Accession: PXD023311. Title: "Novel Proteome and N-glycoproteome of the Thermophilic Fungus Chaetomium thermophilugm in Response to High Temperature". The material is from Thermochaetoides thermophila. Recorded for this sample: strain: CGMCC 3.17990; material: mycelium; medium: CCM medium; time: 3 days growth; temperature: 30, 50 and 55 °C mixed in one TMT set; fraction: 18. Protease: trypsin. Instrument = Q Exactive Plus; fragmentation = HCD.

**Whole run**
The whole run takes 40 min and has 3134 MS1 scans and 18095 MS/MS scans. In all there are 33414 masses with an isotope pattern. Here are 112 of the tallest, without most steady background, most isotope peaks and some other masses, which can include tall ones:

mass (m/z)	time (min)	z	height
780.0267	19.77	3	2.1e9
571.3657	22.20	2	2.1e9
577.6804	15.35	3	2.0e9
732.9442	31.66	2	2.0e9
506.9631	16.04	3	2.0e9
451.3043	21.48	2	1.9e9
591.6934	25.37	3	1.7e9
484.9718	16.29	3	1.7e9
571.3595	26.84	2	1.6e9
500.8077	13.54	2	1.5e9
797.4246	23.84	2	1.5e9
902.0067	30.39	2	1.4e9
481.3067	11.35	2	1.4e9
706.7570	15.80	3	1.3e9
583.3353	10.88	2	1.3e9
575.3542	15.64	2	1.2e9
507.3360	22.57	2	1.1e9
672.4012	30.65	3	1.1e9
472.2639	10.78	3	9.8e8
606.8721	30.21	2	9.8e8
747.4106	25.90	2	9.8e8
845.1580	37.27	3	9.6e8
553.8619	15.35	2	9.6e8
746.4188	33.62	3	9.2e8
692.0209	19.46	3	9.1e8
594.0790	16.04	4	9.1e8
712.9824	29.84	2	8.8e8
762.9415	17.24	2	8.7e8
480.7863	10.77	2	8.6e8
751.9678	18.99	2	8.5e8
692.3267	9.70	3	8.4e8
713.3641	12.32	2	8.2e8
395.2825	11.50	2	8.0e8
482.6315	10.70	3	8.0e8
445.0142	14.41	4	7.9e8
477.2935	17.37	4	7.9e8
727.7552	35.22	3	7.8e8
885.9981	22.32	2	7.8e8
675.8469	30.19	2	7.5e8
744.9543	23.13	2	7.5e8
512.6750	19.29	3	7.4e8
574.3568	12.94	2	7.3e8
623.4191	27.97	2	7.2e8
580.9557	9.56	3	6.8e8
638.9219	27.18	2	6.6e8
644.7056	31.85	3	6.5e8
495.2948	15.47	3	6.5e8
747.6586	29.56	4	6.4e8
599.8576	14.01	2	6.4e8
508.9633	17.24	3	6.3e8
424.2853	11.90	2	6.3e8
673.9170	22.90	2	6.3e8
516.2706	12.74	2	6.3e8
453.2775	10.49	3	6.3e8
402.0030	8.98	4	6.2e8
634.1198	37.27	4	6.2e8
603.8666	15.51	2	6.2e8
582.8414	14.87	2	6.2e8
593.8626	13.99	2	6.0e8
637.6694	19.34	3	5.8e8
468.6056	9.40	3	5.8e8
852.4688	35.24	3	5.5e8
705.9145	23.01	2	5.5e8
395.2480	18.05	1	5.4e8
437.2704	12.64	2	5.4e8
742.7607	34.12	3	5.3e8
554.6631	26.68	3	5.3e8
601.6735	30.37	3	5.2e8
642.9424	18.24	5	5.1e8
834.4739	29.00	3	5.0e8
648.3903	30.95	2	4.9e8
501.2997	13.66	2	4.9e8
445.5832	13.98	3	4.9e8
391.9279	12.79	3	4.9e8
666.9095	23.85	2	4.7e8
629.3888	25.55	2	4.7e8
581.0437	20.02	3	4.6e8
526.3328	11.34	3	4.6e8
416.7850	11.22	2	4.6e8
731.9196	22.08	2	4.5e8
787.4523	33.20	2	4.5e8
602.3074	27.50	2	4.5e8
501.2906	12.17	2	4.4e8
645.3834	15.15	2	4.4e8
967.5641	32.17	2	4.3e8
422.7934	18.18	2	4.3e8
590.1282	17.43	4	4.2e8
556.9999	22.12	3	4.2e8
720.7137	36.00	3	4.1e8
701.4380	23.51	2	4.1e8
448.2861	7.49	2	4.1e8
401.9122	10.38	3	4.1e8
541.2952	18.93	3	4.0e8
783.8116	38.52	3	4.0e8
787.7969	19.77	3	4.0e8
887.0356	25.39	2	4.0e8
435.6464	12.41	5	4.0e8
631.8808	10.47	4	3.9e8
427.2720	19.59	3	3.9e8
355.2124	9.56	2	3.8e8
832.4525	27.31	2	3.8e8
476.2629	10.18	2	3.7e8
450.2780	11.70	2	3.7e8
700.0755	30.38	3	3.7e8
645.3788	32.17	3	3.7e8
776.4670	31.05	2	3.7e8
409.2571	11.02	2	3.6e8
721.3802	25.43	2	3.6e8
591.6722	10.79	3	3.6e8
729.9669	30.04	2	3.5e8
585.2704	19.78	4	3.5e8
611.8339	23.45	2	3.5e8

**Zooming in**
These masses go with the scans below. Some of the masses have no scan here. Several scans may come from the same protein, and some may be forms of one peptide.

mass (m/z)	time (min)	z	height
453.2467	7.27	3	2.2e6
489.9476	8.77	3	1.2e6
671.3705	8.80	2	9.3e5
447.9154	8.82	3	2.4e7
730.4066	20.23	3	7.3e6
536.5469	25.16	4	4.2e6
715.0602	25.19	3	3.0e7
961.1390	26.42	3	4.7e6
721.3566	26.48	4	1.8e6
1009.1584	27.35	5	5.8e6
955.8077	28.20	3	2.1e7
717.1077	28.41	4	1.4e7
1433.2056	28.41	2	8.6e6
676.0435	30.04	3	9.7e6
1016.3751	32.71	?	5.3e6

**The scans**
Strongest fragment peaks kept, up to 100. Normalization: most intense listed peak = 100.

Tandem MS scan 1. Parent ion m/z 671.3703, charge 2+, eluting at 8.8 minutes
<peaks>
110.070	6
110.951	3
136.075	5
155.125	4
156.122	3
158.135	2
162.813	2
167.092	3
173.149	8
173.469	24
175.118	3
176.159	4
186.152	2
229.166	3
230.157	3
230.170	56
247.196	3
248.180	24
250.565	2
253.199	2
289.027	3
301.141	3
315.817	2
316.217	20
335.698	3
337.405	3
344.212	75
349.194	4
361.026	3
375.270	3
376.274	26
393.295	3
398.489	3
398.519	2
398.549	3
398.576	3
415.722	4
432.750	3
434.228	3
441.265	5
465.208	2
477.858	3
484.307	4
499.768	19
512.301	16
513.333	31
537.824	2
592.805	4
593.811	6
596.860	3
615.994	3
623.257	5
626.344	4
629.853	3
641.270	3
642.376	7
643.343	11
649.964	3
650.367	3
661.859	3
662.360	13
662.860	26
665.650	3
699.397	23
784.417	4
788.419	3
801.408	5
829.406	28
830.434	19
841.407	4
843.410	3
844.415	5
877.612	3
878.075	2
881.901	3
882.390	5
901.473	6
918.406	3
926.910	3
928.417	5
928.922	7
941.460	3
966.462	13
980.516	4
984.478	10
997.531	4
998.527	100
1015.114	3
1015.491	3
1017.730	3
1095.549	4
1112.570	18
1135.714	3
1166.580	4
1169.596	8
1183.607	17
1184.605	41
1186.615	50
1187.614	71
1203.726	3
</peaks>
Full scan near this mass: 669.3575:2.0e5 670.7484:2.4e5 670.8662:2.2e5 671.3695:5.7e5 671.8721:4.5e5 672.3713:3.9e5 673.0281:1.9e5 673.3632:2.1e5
Fragment annotation:
H immonium	110.070
cleaved tag	230.170
a(1)	316.217
b(1)	344.212
y(1)	376.274
y(5)++	415.722
b(2)	441.265
a(3)	484.307
y(7)++	499.768
b(3)	512.301
y(2)	513.333
int. PAMGEH	623.257
y(3)	642.376
b(4)	643.343
precursor-H2O++	662.360
precursor-NH3++	662.860
y(4)	699.397
a(6)	801.408
b(6)	829.406
y(5)	830.434
y(6)	901.473
b(7)	966.462
y(7)-H2O	980.516
y(7)	998.527
Best candidate: (tmt)-NPAMGEHK(tmt)
Confidence: very strong, 99%
From: glutamine--tRNA ligase (CTHT_0030930, G0S470, Chaetomium thermophilum)

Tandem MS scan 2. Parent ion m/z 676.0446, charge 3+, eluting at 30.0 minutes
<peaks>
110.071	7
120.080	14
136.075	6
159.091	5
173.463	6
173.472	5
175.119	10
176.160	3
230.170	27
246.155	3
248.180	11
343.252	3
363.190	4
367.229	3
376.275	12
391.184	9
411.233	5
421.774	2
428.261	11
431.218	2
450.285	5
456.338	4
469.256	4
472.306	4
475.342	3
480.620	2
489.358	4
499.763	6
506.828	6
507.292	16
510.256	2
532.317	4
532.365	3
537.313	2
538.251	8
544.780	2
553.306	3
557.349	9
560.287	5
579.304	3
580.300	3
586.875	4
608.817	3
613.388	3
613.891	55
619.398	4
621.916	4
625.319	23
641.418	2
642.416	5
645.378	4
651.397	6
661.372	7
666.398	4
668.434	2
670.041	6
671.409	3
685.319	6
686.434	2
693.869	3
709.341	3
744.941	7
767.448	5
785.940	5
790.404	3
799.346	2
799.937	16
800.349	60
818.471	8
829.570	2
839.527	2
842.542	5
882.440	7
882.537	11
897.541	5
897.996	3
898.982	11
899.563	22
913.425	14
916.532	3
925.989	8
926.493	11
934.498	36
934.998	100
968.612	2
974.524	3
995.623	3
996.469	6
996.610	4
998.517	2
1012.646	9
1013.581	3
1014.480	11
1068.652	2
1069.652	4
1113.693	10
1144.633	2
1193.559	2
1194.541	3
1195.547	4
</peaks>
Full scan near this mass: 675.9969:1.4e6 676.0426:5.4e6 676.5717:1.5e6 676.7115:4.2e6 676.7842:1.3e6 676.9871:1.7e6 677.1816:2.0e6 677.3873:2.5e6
Fragment annotation:
F immonium	120.080
y(1)	175.119
cleaved tag	230.170
y(4)-NH3	411.233
y(6)++	421.774
y(4)	428.261
y(7)++	450.285
int. GGK(tmt)	472.306
y(8)++	506.828
y(9)++	557.349
y(10)++	613.891
precursor-NH3+++	670.041
y(11)++	671.409
y(12)++	744.941
y(13)++	818.471
y(6)	842.542
y(7)-NH3	882.537
y(7)	899.563
y(8)-NH3	995.623
y(8)	1012.646
y(9)	1113.693
Best candidate: (tmt)-C(cam)FFDITIGGK(tmt)PVGR at M+1
Confidence: strong, 90%
From: peptidylprolyl isomerase (CTHT_0046150, G0S9J9, Chaetomium thermophilum)

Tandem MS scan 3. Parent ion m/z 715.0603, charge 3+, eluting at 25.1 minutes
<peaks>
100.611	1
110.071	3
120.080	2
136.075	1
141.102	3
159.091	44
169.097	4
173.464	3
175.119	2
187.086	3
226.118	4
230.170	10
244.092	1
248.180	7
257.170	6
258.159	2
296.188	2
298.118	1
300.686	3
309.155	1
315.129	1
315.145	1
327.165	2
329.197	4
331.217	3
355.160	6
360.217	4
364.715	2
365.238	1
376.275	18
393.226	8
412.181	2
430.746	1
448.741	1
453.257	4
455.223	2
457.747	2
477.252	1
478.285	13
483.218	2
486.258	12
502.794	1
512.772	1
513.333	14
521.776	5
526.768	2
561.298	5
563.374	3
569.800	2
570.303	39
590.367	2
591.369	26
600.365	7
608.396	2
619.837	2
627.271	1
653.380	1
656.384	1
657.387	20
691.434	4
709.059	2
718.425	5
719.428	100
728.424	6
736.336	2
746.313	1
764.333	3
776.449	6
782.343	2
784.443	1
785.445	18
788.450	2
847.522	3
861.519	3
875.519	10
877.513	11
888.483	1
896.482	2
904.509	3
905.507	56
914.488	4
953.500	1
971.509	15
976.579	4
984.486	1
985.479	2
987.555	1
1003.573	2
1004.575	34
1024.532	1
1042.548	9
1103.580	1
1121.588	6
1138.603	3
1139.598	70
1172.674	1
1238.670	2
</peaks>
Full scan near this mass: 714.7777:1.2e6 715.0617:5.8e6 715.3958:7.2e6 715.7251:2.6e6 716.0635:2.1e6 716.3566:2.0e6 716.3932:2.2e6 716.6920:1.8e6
Fragment annotation:
H immonium	110.071
F immonium	120.080
int. PA-CO	141.102
W immonium	159.091
int. PA	169.097
int. PAG	226.118
cleaved tag	230.170
int. GEG	244.092
y(2)++	257.170
y(3)++	300.686
int. AGEG	315.129
int. QW	315.145
y(4)++	329.197
b(1)	331.217
int. PAGE	355.160
y(5)++	364.715
y(1)	376.275
y(6)++	393.226
int. PAGEG	412.181
y(7)-H2O++	448.741
y(7)++	457.747
y(8)-H2O++	477.252
b(2)	478.285
int. PAGEGA	483.218
y(8)++	486.258
y(9)-H2O++	512.772
y(2)	513.333
y(9)++	521.776
y(10)-H2O++	561.298
a(3)	563.374
y(10)++	570.303
b(3)	591.369
y(3)	600.365
y(11)++	619.837
y(4)	657.387
a(4)	691.434
precursor-H2O+++	709.059
b(4)	719.428
y(5)	728.424
y(6)	785.445
a(5)	877.513
b(5)-NH3	888.483
y(7)-H2O	896.482
b(5)	905.507
y(7)	914.488
y(8)-H2O	953.500
y(8)	971.509
a(6)	976.579
b(6)-NH3	987.555
b(6)	1004.575
y(9)-H2O	1024.532
y(9)	1042.548
y(10)-H2O	1121.588
y(10)	1139.598
b(8)	1172.674
y(11)	1238.670
Best candidate: (tmt)-TFIQWVPAGEGAGSHK(tmt)
Confidence: very strong, 99%
From: glutamine--tRNA ligase (CTHT_0030930, G0S470, Chaetomium thermophilum)

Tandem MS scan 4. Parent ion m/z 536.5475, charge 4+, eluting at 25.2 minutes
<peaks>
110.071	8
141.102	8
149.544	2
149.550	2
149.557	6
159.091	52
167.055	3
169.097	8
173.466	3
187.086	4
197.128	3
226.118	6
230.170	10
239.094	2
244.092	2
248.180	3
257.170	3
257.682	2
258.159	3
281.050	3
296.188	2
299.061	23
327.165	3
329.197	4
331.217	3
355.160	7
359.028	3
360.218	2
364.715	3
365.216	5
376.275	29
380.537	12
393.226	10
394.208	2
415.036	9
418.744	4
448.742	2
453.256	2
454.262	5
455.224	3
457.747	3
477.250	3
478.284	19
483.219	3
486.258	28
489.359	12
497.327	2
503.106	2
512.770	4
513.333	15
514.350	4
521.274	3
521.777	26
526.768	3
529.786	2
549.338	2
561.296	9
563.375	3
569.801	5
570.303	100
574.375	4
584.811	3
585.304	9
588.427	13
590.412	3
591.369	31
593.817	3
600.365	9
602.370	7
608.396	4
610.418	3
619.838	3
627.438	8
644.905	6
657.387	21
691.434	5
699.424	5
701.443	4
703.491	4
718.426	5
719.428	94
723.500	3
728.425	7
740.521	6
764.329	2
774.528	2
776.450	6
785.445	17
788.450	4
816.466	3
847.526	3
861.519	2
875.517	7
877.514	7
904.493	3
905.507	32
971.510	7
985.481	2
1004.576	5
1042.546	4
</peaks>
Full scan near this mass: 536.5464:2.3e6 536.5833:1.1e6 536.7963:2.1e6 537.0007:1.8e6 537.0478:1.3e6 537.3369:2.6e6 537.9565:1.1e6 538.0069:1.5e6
Same neutral mass as scan 3, in a different charge state and at about the same time. The peaks in common include scan 3's y(6)++, y(7)++, y(8), y(8)++, y(9), y(9)++, y(10)++ and y(11)++.
Fragment annotation:
H immonium	110.071
int. PA-CO	141.102
W immonium	159.091
int. PA	169.097
int. VP	197.128
int. PAG	226.118
cleaved tag	230.170
int. GEG	244.092
y(2)++	257.170
y(4)++	329.197
b(1)	331.217
int. PAGE	355.160
y(5)++	364.715
y(1)	376.275
y(10)+++	380.537
y(6)++	393.226
y(7)-H2O++	448.742
y(7)++	457.747
y(8)-H2O++	477.250
b(2)	478.284
int. PAGEGA	483.219
y(8)++	486.258
y(9)-H2O++	512.770
y(2)	513.333
y(9)++	521.777
y(10)-H2O++	561.296
a(3)	563.375
y(10)++	570.303
b(3)	591.369
y(3)	600.365
y(11)++	619.838
y(4)	657.387
a(4)	691.434
b(4)	719.428
y(5)	728.425
y(6)	785.445
a(5)	877.514
b(5)	905.507
y(8)	971.510
b(6)	1004.576
y(9)	1042.546
Best candidate: (tmt)-TFIQWVPAGEGAGSHK(tmt)
Confidence: very strong, 99%
From: glutamine--tRNA ligase (CTHT_0030930, G0S470, Chaetomium thermophilum)

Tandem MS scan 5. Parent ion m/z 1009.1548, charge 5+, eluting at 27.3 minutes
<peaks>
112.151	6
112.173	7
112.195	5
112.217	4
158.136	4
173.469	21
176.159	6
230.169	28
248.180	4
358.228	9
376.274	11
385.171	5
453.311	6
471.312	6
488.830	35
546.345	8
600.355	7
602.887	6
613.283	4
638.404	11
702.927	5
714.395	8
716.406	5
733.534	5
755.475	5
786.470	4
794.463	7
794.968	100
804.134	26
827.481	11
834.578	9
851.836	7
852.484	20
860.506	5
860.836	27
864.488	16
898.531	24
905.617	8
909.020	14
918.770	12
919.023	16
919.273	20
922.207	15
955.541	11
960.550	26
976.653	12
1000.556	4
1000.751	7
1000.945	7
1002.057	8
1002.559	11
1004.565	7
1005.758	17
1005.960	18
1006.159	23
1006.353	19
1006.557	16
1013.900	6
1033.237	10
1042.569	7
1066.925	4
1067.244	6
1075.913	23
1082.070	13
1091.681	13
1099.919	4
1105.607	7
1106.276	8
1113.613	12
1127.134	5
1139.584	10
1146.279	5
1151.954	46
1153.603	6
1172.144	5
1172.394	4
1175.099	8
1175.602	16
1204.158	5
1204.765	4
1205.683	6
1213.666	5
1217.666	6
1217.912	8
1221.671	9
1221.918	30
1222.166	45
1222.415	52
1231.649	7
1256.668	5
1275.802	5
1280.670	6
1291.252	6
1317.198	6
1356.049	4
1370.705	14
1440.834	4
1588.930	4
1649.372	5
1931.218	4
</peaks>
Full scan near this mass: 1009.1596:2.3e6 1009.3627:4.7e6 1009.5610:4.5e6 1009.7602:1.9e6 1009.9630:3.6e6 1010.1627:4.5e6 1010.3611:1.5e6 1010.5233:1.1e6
Fragment annotation:
cleaved tag	230.169
b(1)	358.228
y(1)	376.274
int. PSEA	385.171
y(4)++	453.311
b(2)	471.312
y(5)++	488.830
y(6)++	546.345
b(3)	600.355
y(7)++	602.887
int. PSEALD	613.283
y(8)++	638.404
y(9)++	702.927
b(4)	714.395
y(2)	733.534
y(11)++	794.968
b(15)+++	804.134
b(5)	827.481
y(3)	834.578
y(12)++	852.484
b(17)+++	860.836
b(11)++	864.488
b(18)+++	898.531
y(4)	905.617
y(13)++	909.020
b(19)+++	922.207
b(6)	955.541
b(20)+++	960.550
y(5)	976.653
y(15)++	1002.057
y(15)++ isotope	1002.559
precursor-NH3^5	1005.758
precursor-NH3^5 isotope	1005.960
precursor-NH3^5 2nd isotope	1006.159
precursor-NH3^5 3rd isotope	1006.353
b(21)+++	1013.900
b(23)+++	1075.913
y(16)++	1082.070
y(6)	1091.681
y(25)+++	1105.607
b(24)+++	1113.613
y(17)++	1139.584
b(25)+++	1151.954
y(18)++	1175.099
y(18)++ isotope	1175.602
y(7)	1204.765
y(19)++	1231.649
y(8)	1275.802
b(31)+++	1356.049
b(10)	1370.705
y(11)	1588.930
Best candidate: (tmt)-QIENLQTQADK(tmt)PIK(tmt)DAVIADC(cam)GELDPSEALDAATK(tmt)K(tmt)
Confidence: very strong, 99%
From: peptidylprolyl isomerase (CTHT_0046150, G0S9J9, Chaetomium thermophilum)

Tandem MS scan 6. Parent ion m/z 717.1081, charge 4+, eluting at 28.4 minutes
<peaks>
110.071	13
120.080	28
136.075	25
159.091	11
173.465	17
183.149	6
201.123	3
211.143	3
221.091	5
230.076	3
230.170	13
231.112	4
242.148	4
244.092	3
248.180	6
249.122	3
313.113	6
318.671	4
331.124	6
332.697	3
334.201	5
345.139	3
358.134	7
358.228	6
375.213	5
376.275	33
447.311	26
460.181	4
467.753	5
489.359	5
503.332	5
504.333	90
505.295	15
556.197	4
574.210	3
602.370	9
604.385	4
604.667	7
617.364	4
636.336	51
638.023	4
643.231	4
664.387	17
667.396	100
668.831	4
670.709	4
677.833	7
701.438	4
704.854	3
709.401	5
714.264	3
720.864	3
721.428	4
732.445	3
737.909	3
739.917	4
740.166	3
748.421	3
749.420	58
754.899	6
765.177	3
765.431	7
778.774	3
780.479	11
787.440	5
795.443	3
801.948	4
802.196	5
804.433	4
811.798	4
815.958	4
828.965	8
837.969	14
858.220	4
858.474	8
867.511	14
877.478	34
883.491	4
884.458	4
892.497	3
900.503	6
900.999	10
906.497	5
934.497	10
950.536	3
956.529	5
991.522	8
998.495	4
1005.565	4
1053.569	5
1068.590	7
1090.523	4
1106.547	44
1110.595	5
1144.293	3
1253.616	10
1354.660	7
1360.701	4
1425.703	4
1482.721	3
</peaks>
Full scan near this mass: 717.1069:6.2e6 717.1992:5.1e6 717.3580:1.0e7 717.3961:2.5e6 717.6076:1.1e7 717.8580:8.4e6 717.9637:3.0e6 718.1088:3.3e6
Fragment annotation:
F immonium	120.080
Y immonium	136.075
int. SI	201.123
int. YG	221.091
int. GGD	230.076
cleaved tag	230.170
int. FT-H2O	231.112
int. IQ	242.148
int. AGN(deam)	244.092
int. FT	249.122
int. GN(deam)GT	331.124
y(4)++	334.201
int. TAGN(deam)	345.139
int. QGGD	358.134
b(1)	358.228
y(1)	376.275
y(2)	447.311
y(3)	504.333
b(2)	505.295
b(3)	636.336
y(4)	667.396
y(13)++	720.864
a(4)	721.428
b(4)	749.420
y(5)	780.479
y(6)	867.511
b(5)	877.478
b(6)	934.497
b(7)	991.522
y(8)	1053.569
b(8)	1106.547
y(9)	1110.595
b(9)	1253.616
b(10)	1354.660
b(11)	1425.703
b(12)	1482.721
Best candidate: (tmt)-QFMIQGGDFTAGN(deam)GTGGESIYGAK(tmt)
Confidence: strong, 85%
From: peptidylprolyl isomerase (CTHT_0046150, G0S9J9, Chaetomium thermophilum)

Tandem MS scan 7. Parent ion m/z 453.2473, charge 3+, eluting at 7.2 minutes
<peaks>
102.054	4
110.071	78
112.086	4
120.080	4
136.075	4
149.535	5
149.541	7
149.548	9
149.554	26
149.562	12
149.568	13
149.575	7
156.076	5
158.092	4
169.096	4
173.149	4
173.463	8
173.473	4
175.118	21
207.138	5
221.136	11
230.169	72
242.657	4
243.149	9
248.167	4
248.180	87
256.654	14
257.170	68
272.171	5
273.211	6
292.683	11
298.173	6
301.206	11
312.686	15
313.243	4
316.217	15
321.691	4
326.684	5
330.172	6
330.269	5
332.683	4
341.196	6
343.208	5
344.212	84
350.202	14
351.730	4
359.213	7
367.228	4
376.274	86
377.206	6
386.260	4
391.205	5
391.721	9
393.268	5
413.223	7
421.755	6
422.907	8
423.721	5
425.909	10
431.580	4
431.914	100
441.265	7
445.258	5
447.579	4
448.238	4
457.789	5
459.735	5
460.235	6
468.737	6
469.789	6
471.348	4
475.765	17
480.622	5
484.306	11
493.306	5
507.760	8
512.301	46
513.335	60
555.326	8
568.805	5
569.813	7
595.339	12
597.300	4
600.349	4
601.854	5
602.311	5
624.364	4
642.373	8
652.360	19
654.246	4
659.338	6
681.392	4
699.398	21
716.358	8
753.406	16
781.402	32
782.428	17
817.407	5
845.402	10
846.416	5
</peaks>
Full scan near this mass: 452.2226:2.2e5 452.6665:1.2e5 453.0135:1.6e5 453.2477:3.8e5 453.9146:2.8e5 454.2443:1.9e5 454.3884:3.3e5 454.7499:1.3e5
Compared with scan 1, the neutral mass is about 15.99 Da heavier. Shared peaks include that scan's b(1), b(2), b(3), y(1), y(2), y(3) and y(4). Shifted by that mass, divided by the ion's charge: scan 1's b(4) to 659.338, b(6) to 845.402, y(5)++ to 423.721, y(7)++ to 507.760.
Fragment annotation:
E immonium	102.054
H immonium	110.071
int. PA	169.096
cleaved tag	230.169
y(2)++	257.170
y(3)-H2O++	312.686
a(1)	316.217
y(3)++	321.691
y(4)-H2O++	341.196
b(1)	344.212
y(4)++	350.202
y(1)	376.274
y(5)-CH4SO++	391.721
y(5)++	423.721
precursor-CH4SO+++	431.914
b(2)	441.265
y(7)-CH4SO++	475.765
a(3)	484.306
y(7)++	507.760
b(3)	512.301
y(2)	513.335
b(4)-CH4SO	595.339
y(3)-H2O	624.364
y(3)	642.373
b(5)-CH4SO	652.360
b(4)	659.338
y(4)-H2O	681.392
y(4)	699.398
b(5)	716.358
b(6)-CH4SO	781.402
y(5)-CH4SO	782.428
a(6)	817.407
b(6)	845.402
Best candidate: (tmt)-NPAM(ox)GEHK(tmt)
Confidence: very strong, 99%
From: glutamine--tRNA ligase (CTHT_0030930, G0S470, Chaetomium thermophilum)

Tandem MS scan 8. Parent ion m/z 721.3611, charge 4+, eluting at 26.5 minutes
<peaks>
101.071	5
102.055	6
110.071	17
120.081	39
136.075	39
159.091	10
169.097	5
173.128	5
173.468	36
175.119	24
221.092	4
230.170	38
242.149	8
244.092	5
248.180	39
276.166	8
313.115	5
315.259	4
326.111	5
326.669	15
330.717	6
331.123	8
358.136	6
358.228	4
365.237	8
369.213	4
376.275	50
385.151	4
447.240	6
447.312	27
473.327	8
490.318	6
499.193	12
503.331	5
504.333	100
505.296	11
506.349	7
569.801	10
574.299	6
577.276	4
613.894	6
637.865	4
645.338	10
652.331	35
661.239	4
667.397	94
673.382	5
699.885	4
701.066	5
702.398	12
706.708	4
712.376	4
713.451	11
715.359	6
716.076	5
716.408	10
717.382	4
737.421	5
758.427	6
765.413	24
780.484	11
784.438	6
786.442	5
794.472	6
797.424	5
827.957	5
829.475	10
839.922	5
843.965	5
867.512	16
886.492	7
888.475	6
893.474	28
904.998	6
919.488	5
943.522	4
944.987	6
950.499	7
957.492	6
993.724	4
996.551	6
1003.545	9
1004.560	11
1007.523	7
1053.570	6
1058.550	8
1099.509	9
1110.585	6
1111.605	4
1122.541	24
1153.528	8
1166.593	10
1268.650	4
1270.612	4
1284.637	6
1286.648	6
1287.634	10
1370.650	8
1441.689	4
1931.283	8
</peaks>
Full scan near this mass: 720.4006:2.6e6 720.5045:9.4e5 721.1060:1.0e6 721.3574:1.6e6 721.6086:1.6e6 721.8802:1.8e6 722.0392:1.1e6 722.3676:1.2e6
Fragment annotation:
Q immonium	101.071
E immonium	102.055
F immonium	120.081
Y immonium	136.075
int. YG	221.092
cleaved tag	230.170
int. IQ	242.149
int. GGE	244.092
int. GGES	331.123
int. QGGD	358.136
b(1)	358.228
y(1)	376.275
y(2)	447.312
y(3)	504.333
b(2)	505.296
b(3)	652.331
y(4)	667.397
a(4)	737.421
b(4)	765.413
y(5)	780.484
b(5)-CH4SO	829.475
y(6)	867.512
b(6)-CH4SO	886.492
b(5)	893.474
b(7)-CH4SO	943.522
b(6)	950.499
y(7)	996.551
b(7)	1007.523
y(8)	1053.570
b(8)-CH4SO	1058.550
y(9)	1110.585
b(8)	1122.541
b(10)	1370.650
b(11)	1441.689
Best candidate: (tmt)-QFM(ox)IQGGDFTAGNGTGGESIYGAK(tmt) at M+2
Confidence: strong, 90%
Other contenders: (tmt)-QFM(ox)IQGGDFTAGN(deam)GTGGESIYGAK(tmt) at M+1, very weak, 10%
Either deamidation, or the instrument picked a heavier isotope.
From: peptidylprolyl isomerase (CTHT_0046150, G0S9J9, Chaetomium thermophilum)

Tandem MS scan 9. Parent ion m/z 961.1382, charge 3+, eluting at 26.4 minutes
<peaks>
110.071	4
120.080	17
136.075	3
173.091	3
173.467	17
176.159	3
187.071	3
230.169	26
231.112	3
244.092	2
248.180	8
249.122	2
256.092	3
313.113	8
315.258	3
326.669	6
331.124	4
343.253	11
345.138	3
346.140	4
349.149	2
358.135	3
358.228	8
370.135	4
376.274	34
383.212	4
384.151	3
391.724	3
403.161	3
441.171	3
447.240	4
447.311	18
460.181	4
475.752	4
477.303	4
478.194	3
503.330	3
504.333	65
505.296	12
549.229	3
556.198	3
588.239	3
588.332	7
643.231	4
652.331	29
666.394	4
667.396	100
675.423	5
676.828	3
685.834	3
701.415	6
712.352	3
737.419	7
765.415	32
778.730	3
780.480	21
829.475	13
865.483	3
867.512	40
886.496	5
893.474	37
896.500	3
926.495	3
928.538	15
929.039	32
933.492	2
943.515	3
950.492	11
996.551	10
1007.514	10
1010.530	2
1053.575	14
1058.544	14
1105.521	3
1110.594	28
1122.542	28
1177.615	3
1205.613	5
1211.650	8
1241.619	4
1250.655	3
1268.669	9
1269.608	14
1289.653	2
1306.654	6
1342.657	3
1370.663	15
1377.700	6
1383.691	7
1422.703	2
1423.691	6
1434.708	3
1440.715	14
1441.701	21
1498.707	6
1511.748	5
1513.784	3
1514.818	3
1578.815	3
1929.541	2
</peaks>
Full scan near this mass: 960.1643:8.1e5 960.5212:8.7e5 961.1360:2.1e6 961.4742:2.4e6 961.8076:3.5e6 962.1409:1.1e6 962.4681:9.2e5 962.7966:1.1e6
Compared with scan 6, the neutral mass is about 15.99 Da heavier. Shared peaks include that scan's y(1), y(2), y(3), y(4), y(5), y(6), y(8) and y(9). Moved by the same mass: scan 6's b(3) to 652.331, b(4) to 765.415, b(5) to 893.474, b(6) to 950.492, b(7) to 1007.514.
Fragment annotation:
F immonium	120.080
Y immonium	136.075
int. TA	173.091
int. GE	187.071
cleaved tag	230.169
int. FT-H2O	231.112
int. AGN(deam)	244.092
int. FT	249.122
int. GN(deam)GT	331.124
int. TAGN(deam)	345.138
int. QGGD	358.135
b(1)	358.228
y(1)	376.274
y(2)	447.311
a(2)	477.303
y(3)	504.333
b(2)	505.296
b(3)-CH4SO	588.332
b(3)	652.331
y(4)	667.396
b(4)-CH4SO	701.415
y(13)-NH3++	712.352
a(4)	737.419
b(4)	765.415
y(5)	780.480
b(5)-CH4SO	829.475
a(5)	865.483
y(6)	867.512
b(6)-CH4SO	886.496
b(5)	893.474
b(7)-CH4SO	943.515
b(6)	950.492
y(7)	996.551
b(7)	1007.514
y(8)	1053.575
b(8)-CH4SO	1058.544
b(8)-NH3	1105.521
y(9)	1110.594
b(8)	1122.542
b(9)-CH4SO	1205.613
y(10)	1211.650
a(9)	1241.619
y(11)-H2O	1250.655
y(11)	1268.669
b(9)	1269.608
b(10)-CH4SO	1306.654
a(10)	1342.657
b(10)	1370.663
b(11)-CH4SO	1377.700
y(12)	1383.691
y(13)-H2O	1422.703
b(11)-H2O	1423.691
b(12)-CH4SO	1434.708
y(13)	1440.715
b(11)	1441.701
b(12)	1498.707
y(14)	1511.748
Best candidate: (tmt)-QFM(ox)IQGGDFTAGN(deam)GTGGESIYGAK(tmt)
Confidence: strong, 90%
From: peptidylprolyl isomerase (CTHT_0046150, G0S9J9, Chaetomium thermophilum)

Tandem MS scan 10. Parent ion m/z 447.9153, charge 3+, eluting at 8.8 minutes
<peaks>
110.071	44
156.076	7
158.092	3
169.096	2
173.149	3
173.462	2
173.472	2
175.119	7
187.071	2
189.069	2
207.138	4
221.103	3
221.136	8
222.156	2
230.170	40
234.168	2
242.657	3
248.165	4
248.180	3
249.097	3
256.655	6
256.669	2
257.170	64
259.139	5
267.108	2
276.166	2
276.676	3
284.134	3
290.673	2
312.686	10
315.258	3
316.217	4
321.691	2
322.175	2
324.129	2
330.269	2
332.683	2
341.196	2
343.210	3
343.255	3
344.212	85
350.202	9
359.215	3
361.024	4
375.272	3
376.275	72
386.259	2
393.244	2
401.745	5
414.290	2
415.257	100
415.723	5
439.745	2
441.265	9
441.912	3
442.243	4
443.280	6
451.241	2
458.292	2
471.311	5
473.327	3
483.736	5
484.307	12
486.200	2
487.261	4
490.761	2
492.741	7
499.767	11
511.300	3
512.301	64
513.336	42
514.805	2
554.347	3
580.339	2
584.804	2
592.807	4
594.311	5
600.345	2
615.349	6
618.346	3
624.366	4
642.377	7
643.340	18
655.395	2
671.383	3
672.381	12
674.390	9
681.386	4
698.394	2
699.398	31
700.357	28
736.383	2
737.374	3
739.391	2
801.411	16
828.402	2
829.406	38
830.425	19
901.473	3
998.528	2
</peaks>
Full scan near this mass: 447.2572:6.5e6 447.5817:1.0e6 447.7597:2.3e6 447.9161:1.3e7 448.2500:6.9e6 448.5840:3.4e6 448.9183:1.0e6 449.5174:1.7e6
The same neutral mass as scan 1, at another charge and at about the same time. Shared peaks include scan 1's y(1), y(2), y(3), y(4), y(5)++, y(6), y(7) and y(7)++.
Fragment annotation:
H immonium	110.071
int. PA	169.096
int. GE	187.071
int. MG	189.069
cleaved tag	230.170
int. EH-H2O	249.097
y(2)++	257.170
int. EH	267.108
y(3)-H2O++	312.686
a(1)	316.217
y(3)++	321.691
int. GEH	324.129
y(4)-H2O++	341.196
b(1)	344.212
y(4)++	350.202
y(1)	376.275
y(5)++	415.723
b(2)	441.265
precursor-H2O+++	441.912
precursor-NH3+++	442.243
y(6)++	451.241
b(7)++	483.736
a(3)	484.307
int. PAMGE	486.200
y(7)-H2O++	490.761
y(7)++	499.767
b(3)	512.301
y(2)	513.336
a(4)	615.349
y(3)-H2O	624.366
y(3)	642.377
b(4)	643.340
y(4)-H2O	681.386
y(4)	699.398
b(5)	700.357
a(6)	801.411
b(6)	829.406
y(6)	901.473
y(7)	998.528
Best candidate: (tmt)-NPAMGEHK(tmt)
Confidence: very strong, 99%
From: glutamine--tRNA ligase (CTHT_0030930, G0S470, Chaetomium thermophilum)

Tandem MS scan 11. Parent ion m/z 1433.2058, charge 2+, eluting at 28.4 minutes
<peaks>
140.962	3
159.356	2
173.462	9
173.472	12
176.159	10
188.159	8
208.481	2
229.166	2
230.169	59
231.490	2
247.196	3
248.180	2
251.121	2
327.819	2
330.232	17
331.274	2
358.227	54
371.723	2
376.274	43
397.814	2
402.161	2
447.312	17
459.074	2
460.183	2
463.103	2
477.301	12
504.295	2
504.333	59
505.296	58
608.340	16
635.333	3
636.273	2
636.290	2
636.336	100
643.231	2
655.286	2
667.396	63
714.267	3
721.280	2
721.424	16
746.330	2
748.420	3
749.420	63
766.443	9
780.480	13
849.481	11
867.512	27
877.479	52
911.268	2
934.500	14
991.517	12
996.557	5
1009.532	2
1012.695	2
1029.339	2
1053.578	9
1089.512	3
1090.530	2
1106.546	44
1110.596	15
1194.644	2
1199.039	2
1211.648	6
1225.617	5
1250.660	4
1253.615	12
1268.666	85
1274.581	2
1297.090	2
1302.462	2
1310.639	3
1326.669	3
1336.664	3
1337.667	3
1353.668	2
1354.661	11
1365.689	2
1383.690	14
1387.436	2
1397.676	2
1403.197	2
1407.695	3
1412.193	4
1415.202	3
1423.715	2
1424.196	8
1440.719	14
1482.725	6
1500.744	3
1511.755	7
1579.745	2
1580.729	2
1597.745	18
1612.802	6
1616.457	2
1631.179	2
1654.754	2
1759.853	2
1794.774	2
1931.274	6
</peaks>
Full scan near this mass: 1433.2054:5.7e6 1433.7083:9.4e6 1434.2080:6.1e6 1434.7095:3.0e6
Same neutral mass as scan 6, in a different charge state and at about the same time. Shared peaks include scan 6's y(1), y(2), y(3), y(4), y(5), y(6), y(8) and y(9).
Fragment annotation:
cleaved tag	230.169
a(1)	330.232
b(1)	358.227
y(1)	376.274
y(2)	447.312
a(2)	477.301
y(3)	504.333
b(2)	505.296
a(3)	608.340
b(3)	636.336
y(4)	667.396
a(4)	721.424
b(4)	749.420
y(5)	780.480
a(5)	849.481
y(6)	867.512
b(5)	877.479
b(6)	934.500
b(7)	991.517
y(7)	996.557
y(8)	1053.578
b(8)-NH3	1089.512
b(8)	1106.546
y(9)	1110.596
y(10)	1211.648
a(9)	1225.617
y(11)-H2O	1250.660
b(9)	1253.615
y(11)	1268.666
a(10)	1326.669
b(10)-H2O	1336.664
b(10)-H2O isotope	1337.667
b(10)	1354.661
y(12)-H2O	1365.689
y(12)	1383.690
b(11)-H2O	1407.695
precursor-H2O++	1424.196
y(13)	1440.719
b(12)	1482.725
y(14)	1511.755
b(13)-H2O	1579.745
b(13)-NH3	1580.729
b(13)	1597.745
y(15)	1612.802
y(16)	1759.853
Best candidate: (tmt)-QFMIQGGDFTAGN(deam)GTGGESIYGAK(tmt)
Confidence: very strong, 99%
From: peptidylprolyl isomerase (CTHT_0046150, G0S9J9, Chaetomium thermophilum)

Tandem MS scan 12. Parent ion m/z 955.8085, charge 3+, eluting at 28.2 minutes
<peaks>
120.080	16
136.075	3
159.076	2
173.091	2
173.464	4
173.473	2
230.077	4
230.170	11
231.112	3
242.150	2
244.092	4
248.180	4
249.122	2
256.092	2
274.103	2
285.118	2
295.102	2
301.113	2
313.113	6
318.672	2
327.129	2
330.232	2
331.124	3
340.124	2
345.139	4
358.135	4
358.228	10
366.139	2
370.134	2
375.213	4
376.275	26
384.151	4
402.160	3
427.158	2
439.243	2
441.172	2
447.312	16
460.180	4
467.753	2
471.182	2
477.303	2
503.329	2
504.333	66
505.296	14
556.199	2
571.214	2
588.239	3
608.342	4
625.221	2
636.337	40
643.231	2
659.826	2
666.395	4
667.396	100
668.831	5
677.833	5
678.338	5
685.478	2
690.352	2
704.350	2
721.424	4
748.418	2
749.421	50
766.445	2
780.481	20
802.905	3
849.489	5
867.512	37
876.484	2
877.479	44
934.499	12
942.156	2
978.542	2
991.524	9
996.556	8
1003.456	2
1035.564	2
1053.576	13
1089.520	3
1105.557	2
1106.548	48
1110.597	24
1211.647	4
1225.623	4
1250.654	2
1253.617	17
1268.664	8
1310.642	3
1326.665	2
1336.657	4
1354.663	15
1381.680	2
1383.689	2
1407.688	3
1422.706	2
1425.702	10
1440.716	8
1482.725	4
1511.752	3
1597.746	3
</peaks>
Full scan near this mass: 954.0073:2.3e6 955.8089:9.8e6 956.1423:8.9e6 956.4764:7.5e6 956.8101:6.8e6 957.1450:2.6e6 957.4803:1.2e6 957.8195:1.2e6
Same neutral mass as scan 6, in a different charge state and at about the same time. Recurring here: that scan's y(1), y(2), y(3), y(4), y(5), y(6), y(8) and y(9).
Fragment annotation:
F immonium	120.080
Y immonium	136.075
int. GT	159.076
int. TA	173.091
int. GGD	230.077
cleaved tag	230.170
int. FT-H2O	231.112
int. IQ	242.150
int. AGN(deam)	244.092
int. FT	249.122
int. N(deam)GT-H2O	256.092
int. N(deam)GT	274.103
int. AGN(deam)G	301.113
a(1)	330.232
int. GN(deam)GT	331.124
int. TAGN(deam)	345.139
int. QGGD	358.135
b(1)	358.228
y(1)	376.275
y(2)	447.312
a(2)	477.303
y(3)	504.333
b(2)	505.296
a(3)	608.342
b(3)	636.337
y(4)	667.396
a(4)	721.424
b(4)	749.421
y(5)	780.481
a(5)	849.489
y(6)	867.512
b(5)	877.479
b(6)	934.499
y(7)-H2O	978.542
b(7)	991.524
y(7)	996.556
y(8)-H2O	1035.564
y(8)	1053.576
b(8)-NH3	1089.520
b(8)	1106.548
y(9)	1110.597
y(10)	1211.647
a(9)	1225.623
y(11)-H2O	1250.654
b(9)	1253.617
y(11)	1268.664
a(10)	1326.665
b(10)-H2O	1336.657
b(10)	1354.663
y(12)	1383.689
b(11)-H2O	1407.688
y(13)-H2O	1422.706
b(11)	1425.702
y(13)	1440.716
b(12)	1482.725
y(14)	1511.752
b(13)	1597.746
Best candidate: (tmt)-QFMIQGGDFTAGN(deam)GTGGESIYGAK(tmt)
Confidence: strong, 90%
From: peptidylprolyl isomerase (CTHT_0046150, G0S9J9, Chaetomium thermophilum)

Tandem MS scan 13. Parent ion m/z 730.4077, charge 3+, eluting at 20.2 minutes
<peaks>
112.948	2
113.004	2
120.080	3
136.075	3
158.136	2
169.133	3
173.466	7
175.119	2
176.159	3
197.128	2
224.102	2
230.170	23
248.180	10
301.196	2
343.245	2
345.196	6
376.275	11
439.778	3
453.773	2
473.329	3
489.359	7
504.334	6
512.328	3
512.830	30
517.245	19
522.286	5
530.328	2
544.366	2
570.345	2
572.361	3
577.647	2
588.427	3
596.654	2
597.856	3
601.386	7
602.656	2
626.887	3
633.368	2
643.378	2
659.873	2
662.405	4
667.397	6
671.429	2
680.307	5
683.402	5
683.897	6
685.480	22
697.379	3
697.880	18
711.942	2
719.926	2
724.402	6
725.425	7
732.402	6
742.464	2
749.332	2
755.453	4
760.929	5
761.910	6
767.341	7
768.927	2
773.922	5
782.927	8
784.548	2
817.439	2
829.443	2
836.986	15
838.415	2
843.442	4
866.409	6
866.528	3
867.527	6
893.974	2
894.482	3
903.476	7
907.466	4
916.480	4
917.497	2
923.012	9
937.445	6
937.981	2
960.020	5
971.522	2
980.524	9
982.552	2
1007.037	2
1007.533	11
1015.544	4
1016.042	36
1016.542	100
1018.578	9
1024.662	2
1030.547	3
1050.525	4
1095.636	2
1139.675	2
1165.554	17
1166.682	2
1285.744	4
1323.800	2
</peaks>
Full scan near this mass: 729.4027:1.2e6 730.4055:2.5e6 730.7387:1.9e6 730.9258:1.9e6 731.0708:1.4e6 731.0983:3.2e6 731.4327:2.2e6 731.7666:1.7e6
Fragment annotation:
Y immonium	136.075
cleaved tag	230.170
b(1)	345.196
y(1)	376.275
y(2)	504.334
y(4)++	512.830
b(3)	517.245
y(5)++	570.345
y(6)++	626.887
y(7)++	662.405
y(3)	667.397
b(4)	680.307
y(8)++	711.942
precursor-H2O+++	724.402
b(5)-H2O	749.332
y(9)++	755.453
b(10)++	761.910
b(5)	767.341
y(10)++	836.986
a(6)	838.415
b(11)++	843.442
b(6)	866.409
b(12)++	907.466
y(12)++	923.012
b(7)	937.445
y(4)	1024.662
b(8)	1050.525
y(5)	1139.675
b(9)	1165.554
y(7)	1323.800
Best candidate: (tmt)-DGDYSVALDK(tmt)YQK(tmt)
Confidence: very strong, 99%
From: peptidylprolyl isomerase (CTHT_0046150, G0S9J9, Chaetomium thermophilum)

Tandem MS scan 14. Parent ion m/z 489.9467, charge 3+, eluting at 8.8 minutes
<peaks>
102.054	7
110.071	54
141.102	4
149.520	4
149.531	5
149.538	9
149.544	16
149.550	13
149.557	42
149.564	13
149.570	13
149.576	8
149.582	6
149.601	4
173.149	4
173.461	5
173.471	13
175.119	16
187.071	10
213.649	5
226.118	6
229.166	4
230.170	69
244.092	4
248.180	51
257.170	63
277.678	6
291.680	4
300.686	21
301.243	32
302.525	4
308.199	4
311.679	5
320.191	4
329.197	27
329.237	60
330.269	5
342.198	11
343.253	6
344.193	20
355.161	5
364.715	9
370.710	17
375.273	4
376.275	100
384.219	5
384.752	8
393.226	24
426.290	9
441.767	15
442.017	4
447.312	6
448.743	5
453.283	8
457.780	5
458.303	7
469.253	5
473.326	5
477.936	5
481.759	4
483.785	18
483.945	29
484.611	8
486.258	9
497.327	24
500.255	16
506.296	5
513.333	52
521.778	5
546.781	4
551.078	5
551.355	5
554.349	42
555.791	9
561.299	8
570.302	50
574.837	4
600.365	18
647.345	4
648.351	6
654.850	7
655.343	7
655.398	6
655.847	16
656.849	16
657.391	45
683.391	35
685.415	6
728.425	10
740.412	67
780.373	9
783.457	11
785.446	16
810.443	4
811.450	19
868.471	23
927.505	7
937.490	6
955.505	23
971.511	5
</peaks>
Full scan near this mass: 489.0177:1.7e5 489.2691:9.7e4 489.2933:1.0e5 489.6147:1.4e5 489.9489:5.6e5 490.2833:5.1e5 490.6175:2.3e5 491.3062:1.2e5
Relative to scan 3, the neutral mass is about 675.34 Da lighter. Recurring here: that scan's y(5), y(5)++, y(6), y(6)++, y(8), y(8)++, y(9)++ and y(10)++. Moved by the same mass: scan 3's b(6) to 329.237 (b(1) here), b(8) to 497.327 (b(3) here).
Fragment annotation:
E immonium	102.054
H immonium	110.071
int. GE	187.071
int. PAG	226.118
cleaved tag	230.170
int. GEG	244.092
y(2)++	257.170
y(3)-H2O++	291.680
y(3)++	300.686
a(1)	301.243
y(4)-H2O++	320.191
y(4)++	329.197
b(1)	329.237
int. PAGE	355.161
y(5)++	364.715
y(1)	376.275
y(6)-H2O++	384.219
y(6)++	393.226
b(2)	426.290
y(7)-H2O++	448.743
precursor-H2O+++	483.945
y(8)++	486.258
b(3)	497.327
y(2)	513.333
y(9)++	521.778
b(10)++	546.781
b(4)	554.349
y(10)-H2O++	561.299
y(10)++	570.302
y(3)	600.365
a(5)	655.398
y(4)	657.391
b(5)	683.391
y(5)	728.425
b(6)	740.412
a(7)	783.457
y(6)	785.446
b(7)	811.450
b(8)	868.471
a(9)	927.505
b(9)-H2O	937.490
b(9)	955.505
y(8)	971.511
Best candidate: (tmt)-VPAGEGAGSHK(tmt)
Confidence: very strong, 99%
From: glutamine--tRNA ligase (CTHT_0030930, G0S470, Chaetomium thermophilum)

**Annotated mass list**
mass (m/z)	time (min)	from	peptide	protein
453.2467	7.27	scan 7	(tmt)-NPAM(ox)GEHK(tmt)	glutamine--tRNA ligase (G0S470)
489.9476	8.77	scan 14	(tmt)-VPAGEGAGSHK(tmt)	glutamine--tRNA ligase (G0S470)
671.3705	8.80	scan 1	(tmt)-NPAMGEHK(tmt)	glutamine--tRNA ligase (G0S470)
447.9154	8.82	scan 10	(tmt)-NPAMGEHK(tmt)	glutamine--tRNA ligase (G0S470)
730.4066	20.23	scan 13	(tmt)-DGDYSVALDK(tmt)YQK(tmt)	peptidylprolyl isomerase (G0S9J9)
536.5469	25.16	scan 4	(tmt)-TFIQWVPAGEGAGSHK(tmt)	glutamine--tRNA ligase (G0S470)
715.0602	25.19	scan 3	(tmt)-TFIQWVPAGEGAGSHK(tmt)	glutamine--tRNA ligase (G0S470)
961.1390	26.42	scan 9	(tmt)-QFM(ox)IQGGDFTAGN(deam)GTGGESIYGAK(tmt)	peptidylprolyl isomerase (G0S9J9)
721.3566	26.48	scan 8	(tmt)-QFM(ox)IQGGDFTAGNGTGGESIYGAK(tmt) at M+2	peptidylprolyl isomerase (G0S9J9)
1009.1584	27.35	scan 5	(tmt)-QIENLQTQADK(tmt)PIK(tmt)DAVIADC(cam)GELDPSEALDAATK(tmt)K(tmt)	peptidylprolyl isomerase (G0S9J9)
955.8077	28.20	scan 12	(tmt)-QFMIQGGDFTAGN(deam)GTGGESIYGAK(tmt)	peptidylprolyl isomerase (G0S9J9)
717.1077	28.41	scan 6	(tmt)-QFMIQGGDFTAGN(deam)GTGGESIYGAK(tmt)	peptidylprolyl isomerase (G0S9J9)
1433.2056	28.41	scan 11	(tmt)-QFMIQGGDFTAGN(deam)GTGGESIYGAK(tmt)	peptidylprolyl isomerase (G0S9J9)
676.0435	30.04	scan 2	(tmt)-C(cam)FFDITIGGK(tmt)PVGR at M+1	peptidylprolyl isomerase (G0S9J9)
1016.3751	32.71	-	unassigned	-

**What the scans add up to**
- Scans 1, 3, 4, 7, 10 and 14: 3 peptides of glutamine--tRNA ligase (CTHT_0030930, G0S470, Chaetomium thermophilum). These scans cover residues 458-465 and 535-550 of its 655 residues.
- Scans 2, 5, 6, 8, 9, 11, 12 and 13: 4 peptides of peptidylprolyl isomerase (CTHT_0046150, G0S9J9, Chaetomium thermophilum). These scans cover residues 20-33, 80-103, 162-197 and 241-253 of its 382 residues.